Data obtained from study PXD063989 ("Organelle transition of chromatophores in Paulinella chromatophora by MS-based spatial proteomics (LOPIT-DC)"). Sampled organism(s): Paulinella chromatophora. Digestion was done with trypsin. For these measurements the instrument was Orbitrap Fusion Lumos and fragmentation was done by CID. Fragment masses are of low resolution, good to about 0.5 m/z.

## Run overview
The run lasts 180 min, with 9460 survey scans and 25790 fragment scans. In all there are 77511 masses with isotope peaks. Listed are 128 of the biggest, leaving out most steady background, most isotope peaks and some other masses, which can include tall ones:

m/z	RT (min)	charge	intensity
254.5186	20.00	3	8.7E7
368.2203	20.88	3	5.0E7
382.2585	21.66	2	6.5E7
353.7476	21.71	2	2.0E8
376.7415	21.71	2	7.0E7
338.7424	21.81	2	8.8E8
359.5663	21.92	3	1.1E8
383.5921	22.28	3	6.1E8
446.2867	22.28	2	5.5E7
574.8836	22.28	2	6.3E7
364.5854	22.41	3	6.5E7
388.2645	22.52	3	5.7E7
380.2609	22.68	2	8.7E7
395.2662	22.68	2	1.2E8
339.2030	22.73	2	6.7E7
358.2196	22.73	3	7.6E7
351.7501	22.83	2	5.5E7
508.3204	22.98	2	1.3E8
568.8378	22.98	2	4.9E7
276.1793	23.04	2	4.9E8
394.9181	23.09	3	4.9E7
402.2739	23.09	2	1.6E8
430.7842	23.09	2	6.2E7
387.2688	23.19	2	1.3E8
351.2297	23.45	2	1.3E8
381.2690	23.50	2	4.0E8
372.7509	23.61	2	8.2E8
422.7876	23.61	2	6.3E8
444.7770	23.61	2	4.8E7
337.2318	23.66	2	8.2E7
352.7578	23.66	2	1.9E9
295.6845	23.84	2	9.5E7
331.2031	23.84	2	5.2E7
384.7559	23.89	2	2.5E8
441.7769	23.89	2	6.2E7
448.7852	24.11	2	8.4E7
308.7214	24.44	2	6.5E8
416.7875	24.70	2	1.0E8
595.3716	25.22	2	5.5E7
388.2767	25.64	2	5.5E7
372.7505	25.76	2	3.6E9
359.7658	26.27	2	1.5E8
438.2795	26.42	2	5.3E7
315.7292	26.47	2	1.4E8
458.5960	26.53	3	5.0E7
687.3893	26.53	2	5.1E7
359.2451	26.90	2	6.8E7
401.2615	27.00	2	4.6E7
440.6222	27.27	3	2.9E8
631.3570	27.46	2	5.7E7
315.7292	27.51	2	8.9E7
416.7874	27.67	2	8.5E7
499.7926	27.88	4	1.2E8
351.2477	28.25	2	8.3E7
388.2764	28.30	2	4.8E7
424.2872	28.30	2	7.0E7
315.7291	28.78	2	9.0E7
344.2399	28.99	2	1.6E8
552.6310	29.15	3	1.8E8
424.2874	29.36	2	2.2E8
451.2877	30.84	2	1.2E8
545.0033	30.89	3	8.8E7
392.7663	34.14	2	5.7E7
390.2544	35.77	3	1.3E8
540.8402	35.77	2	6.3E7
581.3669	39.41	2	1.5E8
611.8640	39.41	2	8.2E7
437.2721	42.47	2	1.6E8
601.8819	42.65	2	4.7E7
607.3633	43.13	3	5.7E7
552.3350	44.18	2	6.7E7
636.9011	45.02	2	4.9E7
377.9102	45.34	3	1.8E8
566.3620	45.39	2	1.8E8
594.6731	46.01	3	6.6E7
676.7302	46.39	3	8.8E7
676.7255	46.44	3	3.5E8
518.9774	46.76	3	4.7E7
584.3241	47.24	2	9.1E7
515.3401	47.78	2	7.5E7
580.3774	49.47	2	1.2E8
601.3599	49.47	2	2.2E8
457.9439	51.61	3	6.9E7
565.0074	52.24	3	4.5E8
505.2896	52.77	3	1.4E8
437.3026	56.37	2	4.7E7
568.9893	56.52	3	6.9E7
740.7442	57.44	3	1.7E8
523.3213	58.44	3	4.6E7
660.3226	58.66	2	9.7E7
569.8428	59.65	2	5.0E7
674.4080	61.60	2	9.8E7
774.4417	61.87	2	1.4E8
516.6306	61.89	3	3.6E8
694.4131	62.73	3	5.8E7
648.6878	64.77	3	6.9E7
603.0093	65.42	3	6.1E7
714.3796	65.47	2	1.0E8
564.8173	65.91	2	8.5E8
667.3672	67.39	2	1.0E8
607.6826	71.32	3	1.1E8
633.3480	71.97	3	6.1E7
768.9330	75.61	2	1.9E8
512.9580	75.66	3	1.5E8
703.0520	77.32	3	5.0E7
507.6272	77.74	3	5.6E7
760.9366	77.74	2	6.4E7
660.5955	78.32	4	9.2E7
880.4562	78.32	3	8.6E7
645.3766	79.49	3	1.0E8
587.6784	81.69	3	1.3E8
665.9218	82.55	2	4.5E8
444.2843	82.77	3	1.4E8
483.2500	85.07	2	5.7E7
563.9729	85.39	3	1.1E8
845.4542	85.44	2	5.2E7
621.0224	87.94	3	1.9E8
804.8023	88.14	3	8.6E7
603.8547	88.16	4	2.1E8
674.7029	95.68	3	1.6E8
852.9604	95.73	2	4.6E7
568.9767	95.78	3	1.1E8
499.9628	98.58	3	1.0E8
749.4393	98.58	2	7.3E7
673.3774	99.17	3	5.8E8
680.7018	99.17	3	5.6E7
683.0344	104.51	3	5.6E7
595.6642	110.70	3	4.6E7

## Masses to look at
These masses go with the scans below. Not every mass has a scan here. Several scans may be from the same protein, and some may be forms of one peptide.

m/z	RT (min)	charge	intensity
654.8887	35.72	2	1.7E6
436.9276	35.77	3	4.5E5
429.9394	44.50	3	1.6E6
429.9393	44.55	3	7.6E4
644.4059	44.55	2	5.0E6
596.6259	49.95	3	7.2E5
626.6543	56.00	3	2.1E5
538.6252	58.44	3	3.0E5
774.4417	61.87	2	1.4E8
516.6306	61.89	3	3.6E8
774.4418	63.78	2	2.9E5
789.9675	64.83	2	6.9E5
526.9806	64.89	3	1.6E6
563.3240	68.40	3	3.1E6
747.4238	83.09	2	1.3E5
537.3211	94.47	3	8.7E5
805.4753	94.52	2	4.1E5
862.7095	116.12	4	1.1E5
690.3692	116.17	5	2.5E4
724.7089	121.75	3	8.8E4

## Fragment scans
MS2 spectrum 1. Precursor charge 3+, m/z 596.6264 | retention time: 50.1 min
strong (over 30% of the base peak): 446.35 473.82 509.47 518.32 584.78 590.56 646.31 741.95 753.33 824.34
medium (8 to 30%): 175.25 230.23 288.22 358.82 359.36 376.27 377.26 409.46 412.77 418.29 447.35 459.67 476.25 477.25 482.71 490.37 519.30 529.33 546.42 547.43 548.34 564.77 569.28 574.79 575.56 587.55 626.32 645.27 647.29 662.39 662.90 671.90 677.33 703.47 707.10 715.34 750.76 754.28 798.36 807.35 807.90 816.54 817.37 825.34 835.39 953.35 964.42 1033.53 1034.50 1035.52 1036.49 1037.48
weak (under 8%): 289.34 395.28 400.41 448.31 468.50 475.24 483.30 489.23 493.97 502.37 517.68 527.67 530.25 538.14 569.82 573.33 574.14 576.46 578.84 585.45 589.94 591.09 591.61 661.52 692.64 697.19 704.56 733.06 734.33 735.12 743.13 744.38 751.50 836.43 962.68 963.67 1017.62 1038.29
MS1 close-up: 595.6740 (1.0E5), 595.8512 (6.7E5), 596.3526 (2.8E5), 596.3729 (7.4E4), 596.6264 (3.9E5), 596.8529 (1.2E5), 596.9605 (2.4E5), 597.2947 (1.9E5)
Ion assignments:
ion	m/z
y1	175.25
y2	288.22
y3	359.36
y4	446.35
y6	753.33
y7	824.34
y7(2+)	412.77
y8	953.35
y9(2+)	527.67
b1	377.26
b2	476.25
b4	677.33
b5	734.33
b6	835.39
b7	964.42
b7(2+)	482.71
b8	1035.52
b8(2+)	518.32
b10(2+)	671.90
b11(2+)	715.34
b12(2+)	750.76
b3-17	573.33
b7-18(2+)	473.82
b8-18(2+)	509.47
b10-18(2+)	662.90
b12-18(2+)	741.95
b13-18(2+)	798.36
b13(2+) or y7-17	807.35
y4 M+1	447.35
y6 M+1	754.28
y7 M+1	825.34
b6 M+1	836.43
b8 M+1	1036.49
Rank 1: [TMT6plex]-FVNSGTEAC[Carbamidomethyl]M[Oxidation]SALR (0.99)
Source protein: glutamate-1-semialdehyde 2,1-aminomutase (hemL, B1X3F8, Paulinella chromatophora)

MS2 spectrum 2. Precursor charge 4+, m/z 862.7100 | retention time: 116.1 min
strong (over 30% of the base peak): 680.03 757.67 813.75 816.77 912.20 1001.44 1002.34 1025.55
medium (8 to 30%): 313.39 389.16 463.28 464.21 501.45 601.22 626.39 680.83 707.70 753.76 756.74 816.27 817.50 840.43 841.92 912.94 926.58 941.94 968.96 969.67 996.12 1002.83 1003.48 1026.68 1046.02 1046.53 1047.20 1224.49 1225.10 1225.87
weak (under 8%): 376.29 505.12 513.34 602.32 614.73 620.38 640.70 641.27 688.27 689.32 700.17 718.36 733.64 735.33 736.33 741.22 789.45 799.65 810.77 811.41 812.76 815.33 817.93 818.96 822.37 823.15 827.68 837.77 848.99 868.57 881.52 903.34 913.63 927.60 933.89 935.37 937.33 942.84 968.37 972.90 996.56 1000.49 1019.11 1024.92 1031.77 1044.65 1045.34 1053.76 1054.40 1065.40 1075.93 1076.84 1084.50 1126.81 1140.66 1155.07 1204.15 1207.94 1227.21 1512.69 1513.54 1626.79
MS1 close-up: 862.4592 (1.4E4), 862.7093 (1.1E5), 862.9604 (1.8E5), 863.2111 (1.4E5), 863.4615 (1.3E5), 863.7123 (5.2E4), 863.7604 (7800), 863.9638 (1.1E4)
Ion assignments:
ion	m/z
y1	376.29
y2	463.28
y3	626.39
y4	789.45
y6	1001.44
y6(2+)	501.45
y7(2+)	680.03
y8(2+)	753.76
y11(2+)	912.20
y12(2+)	968.96
b4	601.22
b7	926.58
b8	1025.55
b9	1140.66
b12(2+)	707.70
b13(2+)	756.74
b14(2+)	813.75
b18(2+)	1046.02
b19(2+)	1224.49
b4 M+1	602.32
b7 M+1	927.60
y6 M+1	1002.34
b8 M+1	1026.68
Rank 1: [TMT6plex]-QAGDVILVDSADVLSDDFK[TMT6plex]PDYYSK[TMT6plex] (0.99)
Source protein: PRC-barrel domain-containing protein (PCC_0675, B1X574, Paulinella chromatophora)

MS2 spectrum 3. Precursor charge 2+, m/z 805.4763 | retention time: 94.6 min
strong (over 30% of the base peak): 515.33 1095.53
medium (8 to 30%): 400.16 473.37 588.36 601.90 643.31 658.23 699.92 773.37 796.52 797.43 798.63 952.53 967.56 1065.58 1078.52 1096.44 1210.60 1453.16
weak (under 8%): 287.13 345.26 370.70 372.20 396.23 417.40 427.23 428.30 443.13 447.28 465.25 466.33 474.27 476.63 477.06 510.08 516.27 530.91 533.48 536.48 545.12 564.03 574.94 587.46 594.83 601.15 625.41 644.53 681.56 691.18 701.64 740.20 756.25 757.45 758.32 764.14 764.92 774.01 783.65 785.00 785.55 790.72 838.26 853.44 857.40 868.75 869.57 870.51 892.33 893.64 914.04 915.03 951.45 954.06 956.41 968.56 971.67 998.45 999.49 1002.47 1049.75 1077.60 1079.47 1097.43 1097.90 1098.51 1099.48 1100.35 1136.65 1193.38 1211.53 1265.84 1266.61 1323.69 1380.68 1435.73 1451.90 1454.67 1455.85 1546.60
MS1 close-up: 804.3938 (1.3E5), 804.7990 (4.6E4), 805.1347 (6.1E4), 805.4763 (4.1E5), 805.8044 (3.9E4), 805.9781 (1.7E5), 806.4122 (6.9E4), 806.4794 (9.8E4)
Ion assignments:
ion	m/z
y3	345.26
y6	658.23
y8	870.51
y9	967.56
y10	1095.53
y11	1210.60
y12	1323.69
b1	287.13
b2	400.16
b3	515.33
b4	643.31
b7	952.53
b8	1065.58
b9	1136.65
b12	1435.73
y10-18	1077.60
y10-17	1078.52
a2	372.20
p-18(2+)	796.52
b3 M+1	516.27
y9 M+1	968.56
y10-17 M+1	1079.47
y10 M+1	1096.44
y11 M+1	1211.53
Rank 1: [TMT6plex]-GLDQPIVIAEAVR (0.99)
Source protein: Uncharacterized protein (PCC_0867, B1X5Q8, Paulinella chromatophora)

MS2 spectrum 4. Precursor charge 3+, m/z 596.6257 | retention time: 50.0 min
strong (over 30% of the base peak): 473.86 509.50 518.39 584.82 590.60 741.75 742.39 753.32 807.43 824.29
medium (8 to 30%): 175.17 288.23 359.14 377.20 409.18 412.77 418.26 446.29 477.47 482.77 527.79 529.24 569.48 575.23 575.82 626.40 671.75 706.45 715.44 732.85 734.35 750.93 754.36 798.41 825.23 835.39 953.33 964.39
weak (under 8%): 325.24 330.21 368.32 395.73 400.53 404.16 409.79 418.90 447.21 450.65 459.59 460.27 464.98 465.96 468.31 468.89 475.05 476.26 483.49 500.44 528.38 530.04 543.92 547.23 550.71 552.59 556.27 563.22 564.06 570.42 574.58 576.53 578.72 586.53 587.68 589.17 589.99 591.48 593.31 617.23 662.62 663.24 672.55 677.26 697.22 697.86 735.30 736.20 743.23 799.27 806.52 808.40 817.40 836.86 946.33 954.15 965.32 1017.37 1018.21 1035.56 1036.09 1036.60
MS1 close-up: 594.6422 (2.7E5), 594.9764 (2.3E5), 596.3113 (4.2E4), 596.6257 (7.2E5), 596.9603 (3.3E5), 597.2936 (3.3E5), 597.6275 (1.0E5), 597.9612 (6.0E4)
The same precursor as scan 1 and at about the same time. Recurring here: that scan's y2, y3, y4, y6, y7, y7(2+), y8 and y9(2+).
Ion assignments:
ion	m/z
y1	175.17
y2	288.23
y3	359.14
y4	446.29
y5	593.31
y6	753.32
y7	824.29
y7(2+)	412.77
y8	953.33
y8(2+)	477.47
y9(2+)	527.79
y10(2+)	556.27
b1	377.20
b2	476.26
b5	734.35
b6	835.39
b6(2+)	418.26
b7	964.39
b7(2+)	482.77
b8	1035.56
b8(2+)	518.39
b10(2+)	671.75
b11(2+)	715.44
b12(2+)	750.93
b13(2+)	807.43
y5-18	575.23
b6-18	817.40
b7-18(2+)	473.86
b8-18(2+)	509.50
b12-18(2+)	741.75
b13-18(2+)	798.41
y13(2+) or b11-18(2+)	706.45
p-18(3+)	590.60
y4 M+1	447.21
y6 M+1	754.36
y7 M+1	825.23
y8 M+1	954.15
b7 M+1	965.32
Rank 1: [TMT6plex]-FVNSGTEAC[Carbamidomethyl]M[Oxidation]SALR (0.99)
Source protein: glutamate-1-semialdehyde 2,1-aminomutase (hemL, B1X3F8, Paulinella chromatophora)

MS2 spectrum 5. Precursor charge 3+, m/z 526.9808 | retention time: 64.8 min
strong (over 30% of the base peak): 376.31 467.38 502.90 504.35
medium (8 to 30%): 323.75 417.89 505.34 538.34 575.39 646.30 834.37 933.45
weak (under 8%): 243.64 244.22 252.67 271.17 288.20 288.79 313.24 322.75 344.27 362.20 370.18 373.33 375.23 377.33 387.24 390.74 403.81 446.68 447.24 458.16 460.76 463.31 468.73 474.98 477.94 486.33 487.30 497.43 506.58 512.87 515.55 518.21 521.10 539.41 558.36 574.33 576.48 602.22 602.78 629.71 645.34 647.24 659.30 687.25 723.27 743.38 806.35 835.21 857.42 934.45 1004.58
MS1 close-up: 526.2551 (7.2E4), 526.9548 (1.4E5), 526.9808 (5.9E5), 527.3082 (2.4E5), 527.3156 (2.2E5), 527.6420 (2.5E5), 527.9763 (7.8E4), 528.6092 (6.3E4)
Ion assignments:
ion	m/z
y1	376.31
y2	504.35
y2(2+)	252.67
y3	575.39
y4	646.30
y4(2+)	323.75
y5(2+)	373.33
b4	687.25
b5	834.37
b5(2+)	417.89
b6	933.45
b6(2+)	467.38
b7	1004.58
b7(2+)	502.90
b8(2+)	538.34
b9(2+)	602.22
y2-17	487.30
y3-17	558.36
p-18(3+)	521.10
y1 M+1	377.33
y2 M+1	505.34
y3 M+1	576.48
y4 M+1	647.24
b5 M+1	835.21
b6 M+1	934.45
Rank 1: [TMT6plex]-SQEIFVAAQK[TMT6plex] (0.99)
Source protein: glutamate-1-semialdehyde 2,1-aminomutase (hemL, B1X3F8, Paulinella chromatophora)

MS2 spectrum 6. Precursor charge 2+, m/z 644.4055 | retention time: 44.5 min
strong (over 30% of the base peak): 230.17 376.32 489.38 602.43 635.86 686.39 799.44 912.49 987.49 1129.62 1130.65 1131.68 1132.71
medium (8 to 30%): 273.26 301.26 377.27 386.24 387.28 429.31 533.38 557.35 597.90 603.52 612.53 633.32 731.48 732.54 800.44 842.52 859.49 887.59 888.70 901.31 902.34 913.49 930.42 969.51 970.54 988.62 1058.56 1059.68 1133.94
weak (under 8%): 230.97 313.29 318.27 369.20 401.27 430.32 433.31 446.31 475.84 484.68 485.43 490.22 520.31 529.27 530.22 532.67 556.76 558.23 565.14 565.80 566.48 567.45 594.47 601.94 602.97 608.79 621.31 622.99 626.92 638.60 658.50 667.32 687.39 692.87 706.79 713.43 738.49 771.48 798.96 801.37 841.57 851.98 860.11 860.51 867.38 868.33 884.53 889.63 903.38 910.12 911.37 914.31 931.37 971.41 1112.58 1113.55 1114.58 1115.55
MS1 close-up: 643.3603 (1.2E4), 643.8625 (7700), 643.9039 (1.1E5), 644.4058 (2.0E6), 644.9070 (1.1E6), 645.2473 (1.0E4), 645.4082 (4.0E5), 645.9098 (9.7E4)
Ion assignments:
ion	m/z
y1	376.32
y2	489.38
y3	602.43
y4	731.48
y5	859.49
y6	987.49
b1	301.26
b2	429.31
b3	557.35
b4	686.39
b5	799.44
b6	912.49
y4-18	713.43
y5-18	841.57
y5-17	842.52
y6-18	969.51
y6-17	970.54
a1	273.26
a2	401.27
a3	529.27
a5	771.48
a6	884.53
p-18(2+)	635.86
y1 M+1	377.27
y2 M+1	490.22
b3 M+1	558.23
b4 M+1	687.39
y4 M+1	732.54
b5 M+1	800.44
b6 M+1	913.49
y6-17 M+1	971.41
y6 M+1	988.62
Rank 1: [TMT6plex]-AQQELLK[TMT6plex] (0.99)
Source protein: ATP synthase subunit epsilon (atpE, B1X3Z4, Paulinella chromatophora)

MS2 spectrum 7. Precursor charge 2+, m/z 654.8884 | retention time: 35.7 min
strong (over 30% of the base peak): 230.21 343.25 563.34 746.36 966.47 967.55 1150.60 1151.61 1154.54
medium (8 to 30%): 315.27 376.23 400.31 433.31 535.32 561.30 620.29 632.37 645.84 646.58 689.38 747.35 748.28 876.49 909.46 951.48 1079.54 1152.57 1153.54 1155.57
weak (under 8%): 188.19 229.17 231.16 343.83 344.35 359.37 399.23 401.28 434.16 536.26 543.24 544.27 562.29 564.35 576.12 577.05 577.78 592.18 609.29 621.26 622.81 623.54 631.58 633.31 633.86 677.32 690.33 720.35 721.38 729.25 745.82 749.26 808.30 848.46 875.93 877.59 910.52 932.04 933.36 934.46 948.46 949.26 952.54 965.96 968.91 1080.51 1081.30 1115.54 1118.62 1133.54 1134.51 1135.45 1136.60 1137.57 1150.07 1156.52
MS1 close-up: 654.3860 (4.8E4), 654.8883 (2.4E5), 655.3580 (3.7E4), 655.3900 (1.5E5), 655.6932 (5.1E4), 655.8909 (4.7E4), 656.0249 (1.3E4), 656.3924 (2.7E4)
Ion assignments:
ion	m/z
y1	376.23
y2	433.31
y3	561.30
y4	632.37
y5	689.38
y6	746.36
y7	909.46
y8	966.47
b1	343.25
b2	400.31
b3	563.34
b4	620.29
b5	677.32
b6	748.28
b7	876.49
b8	933.36
y3-17	544.27
a1	315.27
a3	535.32
a6	720.35
a7	848.46
p-18(2+)	645.84
b2 M+1	401.28
y2 M+1	434.16
y3 M+1	562.29
b3 M+1	564.35
b4 M+1	621.26
y4 M+1	633.31
y5 M+1	690.33
y6 M+1	747.35
b6 M+1	749.26
b7 M+1	877.59
y7 M+1	910.52
b8 M+1	934.46
y8 M+1	967.55
Rank 1: [TMT6plex]-IGYGGAQGK[TMT6plex] (0.99)
Source protein: glutamate-1-semialdehyde 2,1-aminomutase (hemL, B1X3F8, Paulinella chromatophora)

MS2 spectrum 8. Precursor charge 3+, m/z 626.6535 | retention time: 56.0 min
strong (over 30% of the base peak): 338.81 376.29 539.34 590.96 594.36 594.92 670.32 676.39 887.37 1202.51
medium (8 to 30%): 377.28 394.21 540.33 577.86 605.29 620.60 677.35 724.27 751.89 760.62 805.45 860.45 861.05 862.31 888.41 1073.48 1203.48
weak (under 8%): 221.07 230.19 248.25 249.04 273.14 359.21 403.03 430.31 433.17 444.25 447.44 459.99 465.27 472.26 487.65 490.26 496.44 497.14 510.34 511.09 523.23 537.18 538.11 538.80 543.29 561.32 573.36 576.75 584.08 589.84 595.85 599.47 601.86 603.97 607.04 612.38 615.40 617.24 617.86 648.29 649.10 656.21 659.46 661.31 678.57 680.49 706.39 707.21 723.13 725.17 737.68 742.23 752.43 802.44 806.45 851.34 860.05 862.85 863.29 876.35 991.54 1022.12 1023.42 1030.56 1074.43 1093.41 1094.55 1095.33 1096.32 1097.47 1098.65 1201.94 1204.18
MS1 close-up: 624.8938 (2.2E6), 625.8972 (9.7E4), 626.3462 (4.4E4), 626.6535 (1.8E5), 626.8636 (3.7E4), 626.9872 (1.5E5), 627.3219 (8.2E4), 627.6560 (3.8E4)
Ion assignments:
ion	m/z
y1	376.29
y2	539.34
y3	676.39
y3(2+)	338.81
y4	805.45
y5	991.54
y6(2+)	577.86
y9(2+)	760.62
b3	561.32
b4	724.27
b5	887.37
b6	1073.48
b7	1202.51
b8(2+)	670.32
b3-18	543.29
b4-18	706.39
p-18(3+)	620.60
y1 M+1	377.28
y2 M+1	540.33
y3 M+1	677.35
b4 M+1	725.17
y4 M+1	806.45
b5 M+1	888.41
b6 M+1	1074.43
b7 M+1	1203.48
Rank 1: [TMT6plex]-ETTYYWEHYK[TMT6plex] (0.99)
Source protein: inorganic diphosphatase (ppa, B1X5Q4, Paulinella chromatophora)

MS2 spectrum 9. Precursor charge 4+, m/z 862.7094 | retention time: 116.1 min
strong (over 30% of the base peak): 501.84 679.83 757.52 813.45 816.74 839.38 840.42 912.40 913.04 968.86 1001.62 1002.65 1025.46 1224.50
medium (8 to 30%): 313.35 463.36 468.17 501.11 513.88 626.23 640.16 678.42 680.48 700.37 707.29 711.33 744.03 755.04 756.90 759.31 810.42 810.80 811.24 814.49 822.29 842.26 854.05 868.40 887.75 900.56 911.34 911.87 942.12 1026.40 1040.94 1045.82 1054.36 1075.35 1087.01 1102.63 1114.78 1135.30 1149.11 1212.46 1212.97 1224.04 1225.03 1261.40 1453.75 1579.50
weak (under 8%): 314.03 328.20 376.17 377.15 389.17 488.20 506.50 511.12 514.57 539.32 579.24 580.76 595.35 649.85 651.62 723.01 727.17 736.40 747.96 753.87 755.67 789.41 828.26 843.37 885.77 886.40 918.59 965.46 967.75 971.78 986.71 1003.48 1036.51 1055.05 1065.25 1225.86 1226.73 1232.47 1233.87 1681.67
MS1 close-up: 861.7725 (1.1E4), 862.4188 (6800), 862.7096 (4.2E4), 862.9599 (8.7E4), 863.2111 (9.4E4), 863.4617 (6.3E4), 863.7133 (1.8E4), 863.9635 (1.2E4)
Same precursor as scan 2 and at about the same time. Shared peaks include scan 2's y2, y3, y4, y6, y6(2+), y7(2+), y11(2+) and y12(2+).
Ion assignments:
ion	m/z
y1	376.17
y2	463.36
y3	626.23
y4	789.41
y6	1001.62
y6(2+)	501.11
y7(2+)	679.83
y9(2+)	810.80
y10(2+)	868.40
y11(2+)	912.40
y12(2+)	968.86
y14(2+)	1075.35
y17(2+)	1212.46
y18(2+)	1261.40
b5	700.37
b8	1025.46
b12(2+)	707.29
b13(2+)	756.90
b18(2+)	1045.82
b19(2+)	1224.50
y5-18	886.40
b3-18	468.17
b13-18(2+)	747.96
b18-18(2+)	1036.51
b6 or b14(2+)	813.45
y6 M+1	1002.65
b8 M+1	1026.40
Rank 1: [TMT6plex]-QAGDVILVDSADVLSDDFK[TMT6plex]PDYYSK[TMT6plex] (0.99)
Source protein: PRC-barrel domain-containing protein (PCC_0675, B1X574, Paulinella chromatophora)

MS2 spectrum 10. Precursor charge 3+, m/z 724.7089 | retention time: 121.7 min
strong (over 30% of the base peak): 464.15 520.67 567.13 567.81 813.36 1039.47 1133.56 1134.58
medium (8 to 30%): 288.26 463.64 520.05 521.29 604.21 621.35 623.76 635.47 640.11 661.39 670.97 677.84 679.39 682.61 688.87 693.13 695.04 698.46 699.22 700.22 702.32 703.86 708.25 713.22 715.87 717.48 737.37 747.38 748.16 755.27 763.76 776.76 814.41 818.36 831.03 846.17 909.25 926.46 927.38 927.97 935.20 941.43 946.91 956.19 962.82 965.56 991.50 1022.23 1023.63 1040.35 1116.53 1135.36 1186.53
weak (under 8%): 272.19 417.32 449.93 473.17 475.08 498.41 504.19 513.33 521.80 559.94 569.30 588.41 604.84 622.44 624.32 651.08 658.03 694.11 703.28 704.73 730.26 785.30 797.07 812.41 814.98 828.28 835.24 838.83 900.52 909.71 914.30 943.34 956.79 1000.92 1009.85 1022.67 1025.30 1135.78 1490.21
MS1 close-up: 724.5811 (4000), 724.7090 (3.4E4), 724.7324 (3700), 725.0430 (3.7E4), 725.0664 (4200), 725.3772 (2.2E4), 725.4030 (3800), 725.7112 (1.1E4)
Ion assignments:
ion	m/z
y2	288.26
y3	417.32
y4	504.19
y6	747.38
y7	818.36
y8	965.56
y10	1133.56
y10(2+)	567.13
y11(2+)	623.76
y13(2+)	737.37
y17(2+)	956.19
b4	473.17
b6	699.22
b7	813.36
b8	926.46
b9	1039.47
b9(2+)	520.67
b11(2+)	604.21
b12(2+)	677.84
y6-17	730.26
y10-17	1116.53
b10-18(2+)	559.94
b8 M+1	927.38
b9 M+1	1040.35
y10 M+1	1134.58
Rank 1: NM[Oxidation]PNLLNILPAFANESELR (0.99)
Source protein: inorganic diphosphatase (ppa, B1X5Q4, Paulinella chromatophora)

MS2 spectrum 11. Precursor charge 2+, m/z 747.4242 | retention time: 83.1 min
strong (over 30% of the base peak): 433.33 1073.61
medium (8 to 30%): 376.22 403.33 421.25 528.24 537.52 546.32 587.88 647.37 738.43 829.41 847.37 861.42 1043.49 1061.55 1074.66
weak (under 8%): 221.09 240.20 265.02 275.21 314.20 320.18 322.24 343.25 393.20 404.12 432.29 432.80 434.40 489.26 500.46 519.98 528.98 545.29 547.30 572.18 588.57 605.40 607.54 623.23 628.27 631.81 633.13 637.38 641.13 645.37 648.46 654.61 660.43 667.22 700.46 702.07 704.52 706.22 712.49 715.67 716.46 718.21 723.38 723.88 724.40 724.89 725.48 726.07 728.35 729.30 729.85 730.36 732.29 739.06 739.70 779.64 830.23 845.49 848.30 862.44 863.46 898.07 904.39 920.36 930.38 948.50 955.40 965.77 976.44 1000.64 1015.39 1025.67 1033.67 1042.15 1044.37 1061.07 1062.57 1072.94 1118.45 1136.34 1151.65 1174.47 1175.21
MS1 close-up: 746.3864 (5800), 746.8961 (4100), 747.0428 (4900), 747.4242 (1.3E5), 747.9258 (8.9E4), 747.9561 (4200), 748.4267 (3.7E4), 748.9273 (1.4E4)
Ion assignments:
ion	m/z
y1	376.22
y2	433.33
y3	546.32
y4	647.37
y6	861.42
y8	1073.61
y8(2+)	537.52
y9(2+)	587.88
y10(2+)	637.38
b2	221.09
b3	320.18
b4	421.25
b8	847.37
b9	948.50
b10	1061.55
b11	1118.45
b7-18	728.35
b8-18	829.41
b9-18	930.38
b10-18	1043.49
a4	393.20
y3-18 or y8-18(2+)	528.24
p-18(2+)	738.43
y2 M+1	434.40
y3 M+1	547.30
y4 M+1	648.46
b8-18 M+1	830.23
b8 M+1	848.30
y6 M+1	862.44
b10-18 M+1	1044.37
b10 M+1	1062.57
y8 M+1	1074.66
Rank 1: YGVTPDLTTLGK[TMT6plex] (0.99)
Source protein: glutamate-1-semialdehyde 2,1-aminomutase (hemL, B1X3F8, Paulinella chromatophora)

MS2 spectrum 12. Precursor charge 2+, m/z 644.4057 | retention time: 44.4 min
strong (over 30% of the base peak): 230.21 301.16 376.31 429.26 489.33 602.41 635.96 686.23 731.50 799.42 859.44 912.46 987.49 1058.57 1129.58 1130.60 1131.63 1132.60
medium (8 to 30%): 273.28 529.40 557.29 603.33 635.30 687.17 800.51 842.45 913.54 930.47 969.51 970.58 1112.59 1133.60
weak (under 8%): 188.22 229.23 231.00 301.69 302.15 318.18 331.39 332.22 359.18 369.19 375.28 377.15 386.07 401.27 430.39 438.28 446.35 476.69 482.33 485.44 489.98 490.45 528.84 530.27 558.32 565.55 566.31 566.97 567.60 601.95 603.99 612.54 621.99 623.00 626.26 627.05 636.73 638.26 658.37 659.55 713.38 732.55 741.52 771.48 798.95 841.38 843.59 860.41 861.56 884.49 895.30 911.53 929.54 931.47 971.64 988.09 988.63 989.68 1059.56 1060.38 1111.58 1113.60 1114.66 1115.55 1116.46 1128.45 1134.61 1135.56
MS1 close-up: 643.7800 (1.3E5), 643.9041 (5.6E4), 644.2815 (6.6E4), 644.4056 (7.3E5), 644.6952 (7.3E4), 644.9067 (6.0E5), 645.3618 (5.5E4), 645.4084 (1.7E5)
Same precursor as scan 6 and at about the same time. Shared peaks include scan 6's b5, b6, y1, y2, y3, y4, y5 and y6.
Ion assignments:
ion	m/z
y1	376.31
y2	489.33
y3	602.41
y4	731.50
y5	859.44
y6	987.49
b1	301.16
b2	429.26
b3	557.29
b4	686.23
b5	799.42
b6	912.46
y1-17	359.18
y4-18	713.38
y5-17	842.45
y6-18	969.51
y6-17	970.58
a1	273.28
a2	401.27
a3	529.40
a4	658.37
a5	771.48
a6	884.49
p-18(2+)	635.30
y1 M+1	377.15
b3 M+1	558.32
y3 M+1	603.33
b4 M+1	687.17
y4 M+1	732.55
b5 M+1	800.51
y5-17 M+1	843.59
y5 M+1	860.41
b6 M+1	913.54
y6-17 M+1	971.64
Rank 1: [TMT6plex]-AQQELLK[TMT6plex] (0.99)
Source protein: ATP synthase subunit epsilon (atpE, B1X3Z4, Paulinella chromatophora)

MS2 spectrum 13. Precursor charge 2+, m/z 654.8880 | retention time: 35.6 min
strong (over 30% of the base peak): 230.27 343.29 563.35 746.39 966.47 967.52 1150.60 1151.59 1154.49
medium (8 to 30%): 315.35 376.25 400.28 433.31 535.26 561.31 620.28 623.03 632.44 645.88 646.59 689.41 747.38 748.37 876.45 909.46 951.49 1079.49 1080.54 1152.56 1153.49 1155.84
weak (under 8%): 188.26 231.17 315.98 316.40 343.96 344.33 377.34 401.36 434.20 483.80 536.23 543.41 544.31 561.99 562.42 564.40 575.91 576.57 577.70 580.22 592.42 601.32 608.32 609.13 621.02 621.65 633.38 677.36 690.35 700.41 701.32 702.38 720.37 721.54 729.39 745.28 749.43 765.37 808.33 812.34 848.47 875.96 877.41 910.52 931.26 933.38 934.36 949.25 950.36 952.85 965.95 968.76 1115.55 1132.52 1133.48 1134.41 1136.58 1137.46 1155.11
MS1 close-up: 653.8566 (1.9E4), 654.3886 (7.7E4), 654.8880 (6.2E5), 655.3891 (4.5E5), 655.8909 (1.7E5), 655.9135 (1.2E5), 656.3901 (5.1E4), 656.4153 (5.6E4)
Same precursor as scan 7 and at about the same time. Recurring here: scan 7's y1, y2, y3, y4, y5, y6, y7 and y8.
Ion assignments:
ion	m/z
y1	376.25
y2	433.31
y3	561.31
y4	632.44
y5	689.41
y6	746.39
y7	909.46
y8	966.47
b1	343.29
b2	400.28
b3	563.35
b4	620.28
b5	677.36
b6	748.37
b7	876.45
b8	933.38
y3-17	544.31
a1	315.35
a3	535.26
a6	720.37
a7	848.47
p-18(2+)	645.88
y1 M+1	377.34
b2 M+1	401.36
y2 M+1	434.20
b3 M+1	564.40
y4 M+1	633.38
y5 M+1	690.35
y6 M+1	747.38
b6 M+1	749.43
b7 M+1	877.41
y7 M+1	910.52
b8 M+1	934.36
y8 M+1	967.52
Rank 1: [TMT6plex]-IGYGGAQGK[TMT6plex] (0.99)
Source protein: glutamate-1-semialdehyde 2,1-aminomutase (hemL, B1X3F8, Paulinella chromatophora)

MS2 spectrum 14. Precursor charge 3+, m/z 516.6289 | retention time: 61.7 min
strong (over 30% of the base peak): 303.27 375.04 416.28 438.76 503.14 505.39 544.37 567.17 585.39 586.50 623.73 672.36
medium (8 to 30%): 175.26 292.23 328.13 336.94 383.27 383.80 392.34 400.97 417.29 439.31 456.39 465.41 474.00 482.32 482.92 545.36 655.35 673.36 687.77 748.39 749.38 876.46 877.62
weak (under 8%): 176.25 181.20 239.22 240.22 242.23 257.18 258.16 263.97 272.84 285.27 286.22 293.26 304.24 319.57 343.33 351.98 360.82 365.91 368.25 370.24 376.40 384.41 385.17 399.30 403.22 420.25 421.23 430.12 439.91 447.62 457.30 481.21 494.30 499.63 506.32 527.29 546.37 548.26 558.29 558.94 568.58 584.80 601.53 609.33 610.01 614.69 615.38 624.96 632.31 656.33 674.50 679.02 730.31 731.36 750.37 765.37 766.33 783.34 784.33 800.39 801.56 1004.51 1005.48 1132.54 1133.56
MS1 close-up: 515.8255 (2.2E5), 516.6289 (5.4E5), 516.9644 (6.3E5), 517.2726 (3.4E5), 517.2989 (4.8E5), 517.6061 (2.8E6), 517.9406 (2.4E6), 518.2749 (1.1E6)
Ion assignments:
ion	m/z
y1	175.26
y2	303.27
y3	416.28
y4	544.37
y5	672.36
y5(2+)	336.94
y6	800.39
y6(2+)	400.97
y7(2+)	482.32
b2	456.39
b3	585.39
b4	748.39
b5	876.46
b5(2+)	438.76
b6	1004.51
b6(2+)	503.14
b7	1132.54
b7(2+)	567.17
b8(2+)	623.73
b9(2+)	687.77
y4-17	527.29
y5-17	655.35
y3 M+1	417.29
b2 M+1	457.30
y4 M+1	545.36
b3 M+1	586.50
y5-17 M+1	656.33
y5 M+1	673.36
b4 M+1	749.38
Rank 1: [TMT6plex]-LLEYQQQIQR (0.99)
Source protein: Phycobilisome linker polypeptide (cpcC, B1X535, Paulinella chromatophora)

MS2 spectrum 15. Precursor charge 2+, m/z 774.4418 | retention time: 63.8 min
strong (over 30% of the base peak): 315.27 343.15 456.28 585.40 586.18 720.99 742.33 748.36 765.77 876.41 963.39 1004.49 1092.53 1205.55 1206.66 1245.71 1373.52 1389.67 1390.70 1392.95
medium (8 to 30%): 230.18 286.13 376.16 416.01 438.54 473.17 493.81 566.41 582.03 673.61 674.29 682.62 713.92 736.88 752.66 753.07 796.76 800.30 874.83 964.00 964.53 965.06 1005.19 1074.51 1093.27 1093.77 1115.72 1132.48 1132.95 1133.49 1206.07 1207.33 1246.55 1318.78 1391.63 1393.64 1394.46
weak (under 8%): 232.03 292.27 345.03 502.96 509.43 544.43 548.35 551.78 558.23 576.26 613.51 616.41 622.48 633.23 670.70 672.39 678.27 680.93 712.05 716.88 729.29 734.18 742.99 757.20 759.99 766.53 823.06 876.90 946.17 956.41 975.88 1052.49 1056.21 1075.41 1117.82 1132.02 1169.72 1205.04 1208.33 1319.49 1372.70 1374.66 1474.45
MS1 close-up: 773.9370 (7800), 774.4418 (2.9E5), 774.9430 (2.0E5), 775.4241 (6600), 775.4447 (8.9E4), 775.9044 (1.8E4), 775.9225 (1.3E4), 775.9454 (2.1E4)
Same neutral mass as scan 14, at another charge, but 2 min later. Shared peaks include scan 14's b2, b3, b4, b5, b6, b7, y5 and y6.
Ion assignments:
ion	m/z
y5	672.39
y6	800.30
y7	963.39
y8	1092.53
y9	1205.55
b1	343.15
b2	456.28
b3	585.40
b4	748.36
b5	876.41
b6	1004.49
b7	1132.48
b8	1245.71
y2-17	286.13
y8-18	1074.51
a1	315.27
p-18(2+)	765.77
b8 M+1	1246.55
Rank 1: [TMT6plex]-LLEYQQQIQR (0.99)
Source protein: Phycobilisome linker polypeptide (cpcC, B1X535, Paulinella chromatophora)

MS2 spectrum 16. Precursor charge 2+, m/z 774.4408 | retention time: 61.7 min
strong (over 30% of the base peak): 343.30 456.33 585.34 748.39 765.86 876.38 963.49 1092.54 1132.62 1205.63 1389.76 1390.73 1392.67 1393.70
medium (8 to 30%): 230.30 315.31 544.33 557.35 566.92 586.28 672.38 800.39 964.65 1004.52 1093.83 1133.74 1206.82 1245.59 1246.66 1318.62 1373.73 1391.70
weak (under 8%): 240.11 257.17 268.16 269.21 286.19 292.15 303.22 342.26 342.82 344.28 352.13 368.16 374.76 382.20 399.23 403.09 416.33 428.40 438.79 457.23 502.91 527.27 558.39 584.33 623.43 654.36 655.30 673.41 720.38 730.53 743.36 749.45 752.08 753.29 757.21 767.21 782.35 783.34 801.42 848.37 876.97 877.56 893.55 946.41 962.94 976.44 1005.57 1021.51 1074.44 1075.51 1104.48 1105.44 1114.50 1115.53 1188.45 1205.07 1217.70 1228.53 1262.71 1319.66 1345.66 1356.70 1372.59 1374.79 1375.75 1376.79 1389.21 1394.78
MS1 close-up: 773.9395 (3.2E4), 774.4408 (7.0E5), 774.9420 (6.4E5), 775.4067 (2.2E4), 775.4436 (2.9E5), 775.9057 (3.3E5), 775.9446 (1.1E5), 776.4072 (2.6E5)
The same precursor as scan 15, but 2 min earlier. Recurring here: that scan's b6, b7, b8, y5, y6, y7, y8 and y9.
Ion assignments:
ion	m/z
y2	303.22
y3	416.33
y4	544.33
y5	672.38
y6	800.39
y7	963.49
y8	1092.54
y9	1205.63
b1	343.30
b2	456.33
b3	585.34
b4	748.39
b5	876.38
b6	1004.52
b7	1132.62
b8	1245.59
b9	1373.73
y2-17	286.19
y3-17	399.23
y4-17	527.27
y5-18	654.36
y5-17	655.30
y6-17	783.34
y7-17	946.41
y8-18	1074.44
b7-17	1115.53
b9-17	1356.70
a1	315.31
a2	428.40
a3	557.35
a4	720.38
a8	1217.70
p-18(2+)	765.86
b2 M+1	457.23
b3 M+1	586.28
y5 M+1	673.41
b4 M+1	749.45
y6 M+1	801.42
y7 M+1	964.65
b6 M+1	1005.57
b7 M+1	1133.74
y9 M+1	1206.82
b8 M+1	1246.66
b9 M+1	1374.79
Rank 1: [TMT6plex]-LLEYQQQIQR (0.99)
Source protein: Phycobilisome linker polypeptide (cpcC, B1X535, Paulinella chromatophora)

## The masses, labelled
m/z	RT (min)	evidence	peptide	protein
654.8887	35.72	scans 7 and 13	[TMT6plex]-IGYGGAQGK[TMT6plex]	hemL
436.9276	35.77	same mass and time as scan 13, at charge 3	[TMT6plex]-IGYGGAQGK[TMT6plex]	hemL
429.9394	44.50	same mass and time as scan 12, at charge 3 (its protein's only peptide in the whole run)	[TMT6plex]-AQQELLK[TMT6plex]	atpE (rests on one peptide)
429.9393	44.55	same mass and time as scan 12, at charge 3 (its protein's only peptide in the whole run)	[TMT6plex]-AQQELLK[TMT6plex]	atpE (rests on one peptide)
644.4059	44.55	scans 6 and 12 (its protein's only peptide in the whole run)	[TMT6plex]-AQQELLK[TMT6plex]	atpE (rests on one peptide)
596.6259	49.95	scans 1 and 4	[TMT6plex]-FVNSGTEAC[Carbamidomethyl]M[Oxidation]SALR	hemL
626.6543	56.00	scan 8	[TMT6plex]-ETTYYWEHYK[TMT6plex]	ppa
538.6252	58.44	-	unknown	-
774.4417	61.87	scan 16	[TMT6plex]-LLEYQQQIQR	cpcC
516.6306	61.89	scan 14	[TMT6plex]-LLEYQQQIQR	cpcC
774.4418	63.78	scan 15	[TMT6plex]-LLEYQQQIQR	cpcC
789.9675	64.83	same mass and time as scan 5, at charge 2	[TMT6plex]-SQEIFVAAQK[TMT6plex]	hemL
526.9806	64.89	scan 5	[TMT6plex]-SQEIFVAAQK[TMT6plex]	hemL
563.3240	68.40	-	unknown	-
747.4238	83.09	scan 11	YGVTPDLTTLGK[TMT6plex]	hemL
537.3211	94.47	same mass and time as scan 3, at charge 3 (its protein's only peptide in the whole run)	[TMT6plex]-GLDQPIVIAEAVR	Uncharacterized protein (B1X5Q8) (rests on one peptide)
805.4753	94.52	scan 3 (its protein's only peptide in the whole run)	[TMT6plex]-GLDQPIVIAEAVR	Uncharacterized protein (B1X5Q8) (rests on one peptide)
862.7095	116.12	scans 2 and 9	[TMT6plex]-QAGDVILVDSADVLSDDFK[TMT6plex]PDYYSK[TMT6plex]	PRC-barrel domain-containing protein (B1X574)
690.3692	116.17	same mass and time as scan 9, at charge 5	[TMT6plex]-QAGDVILVDSADVLSDDFK[TMT6plex]PDYYSK[TMT6plex]	PRC-barrel domain-containing protein (B1X574)
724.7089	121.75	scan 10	NM[Oxidation]PNLLNILPAFANESELR	ppa

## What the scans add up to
- Scans 1, 4, 5, 7, 11 and 13: 4 peptides of glutamate-1-semialdehyde 2,1-aminomutase (hemL, B1X3F8, Paulinella chromatophora). These scans cover residues 29-38, 136-149 and 270-290 of its 451 residues.
- Scans 8 and 10: 2 peptides of inorganic diphosphatase (ppa, B1X5Q4, Paulinella chromatophora). These scans cover residues 11-29 and 146-155 of its 195 residues.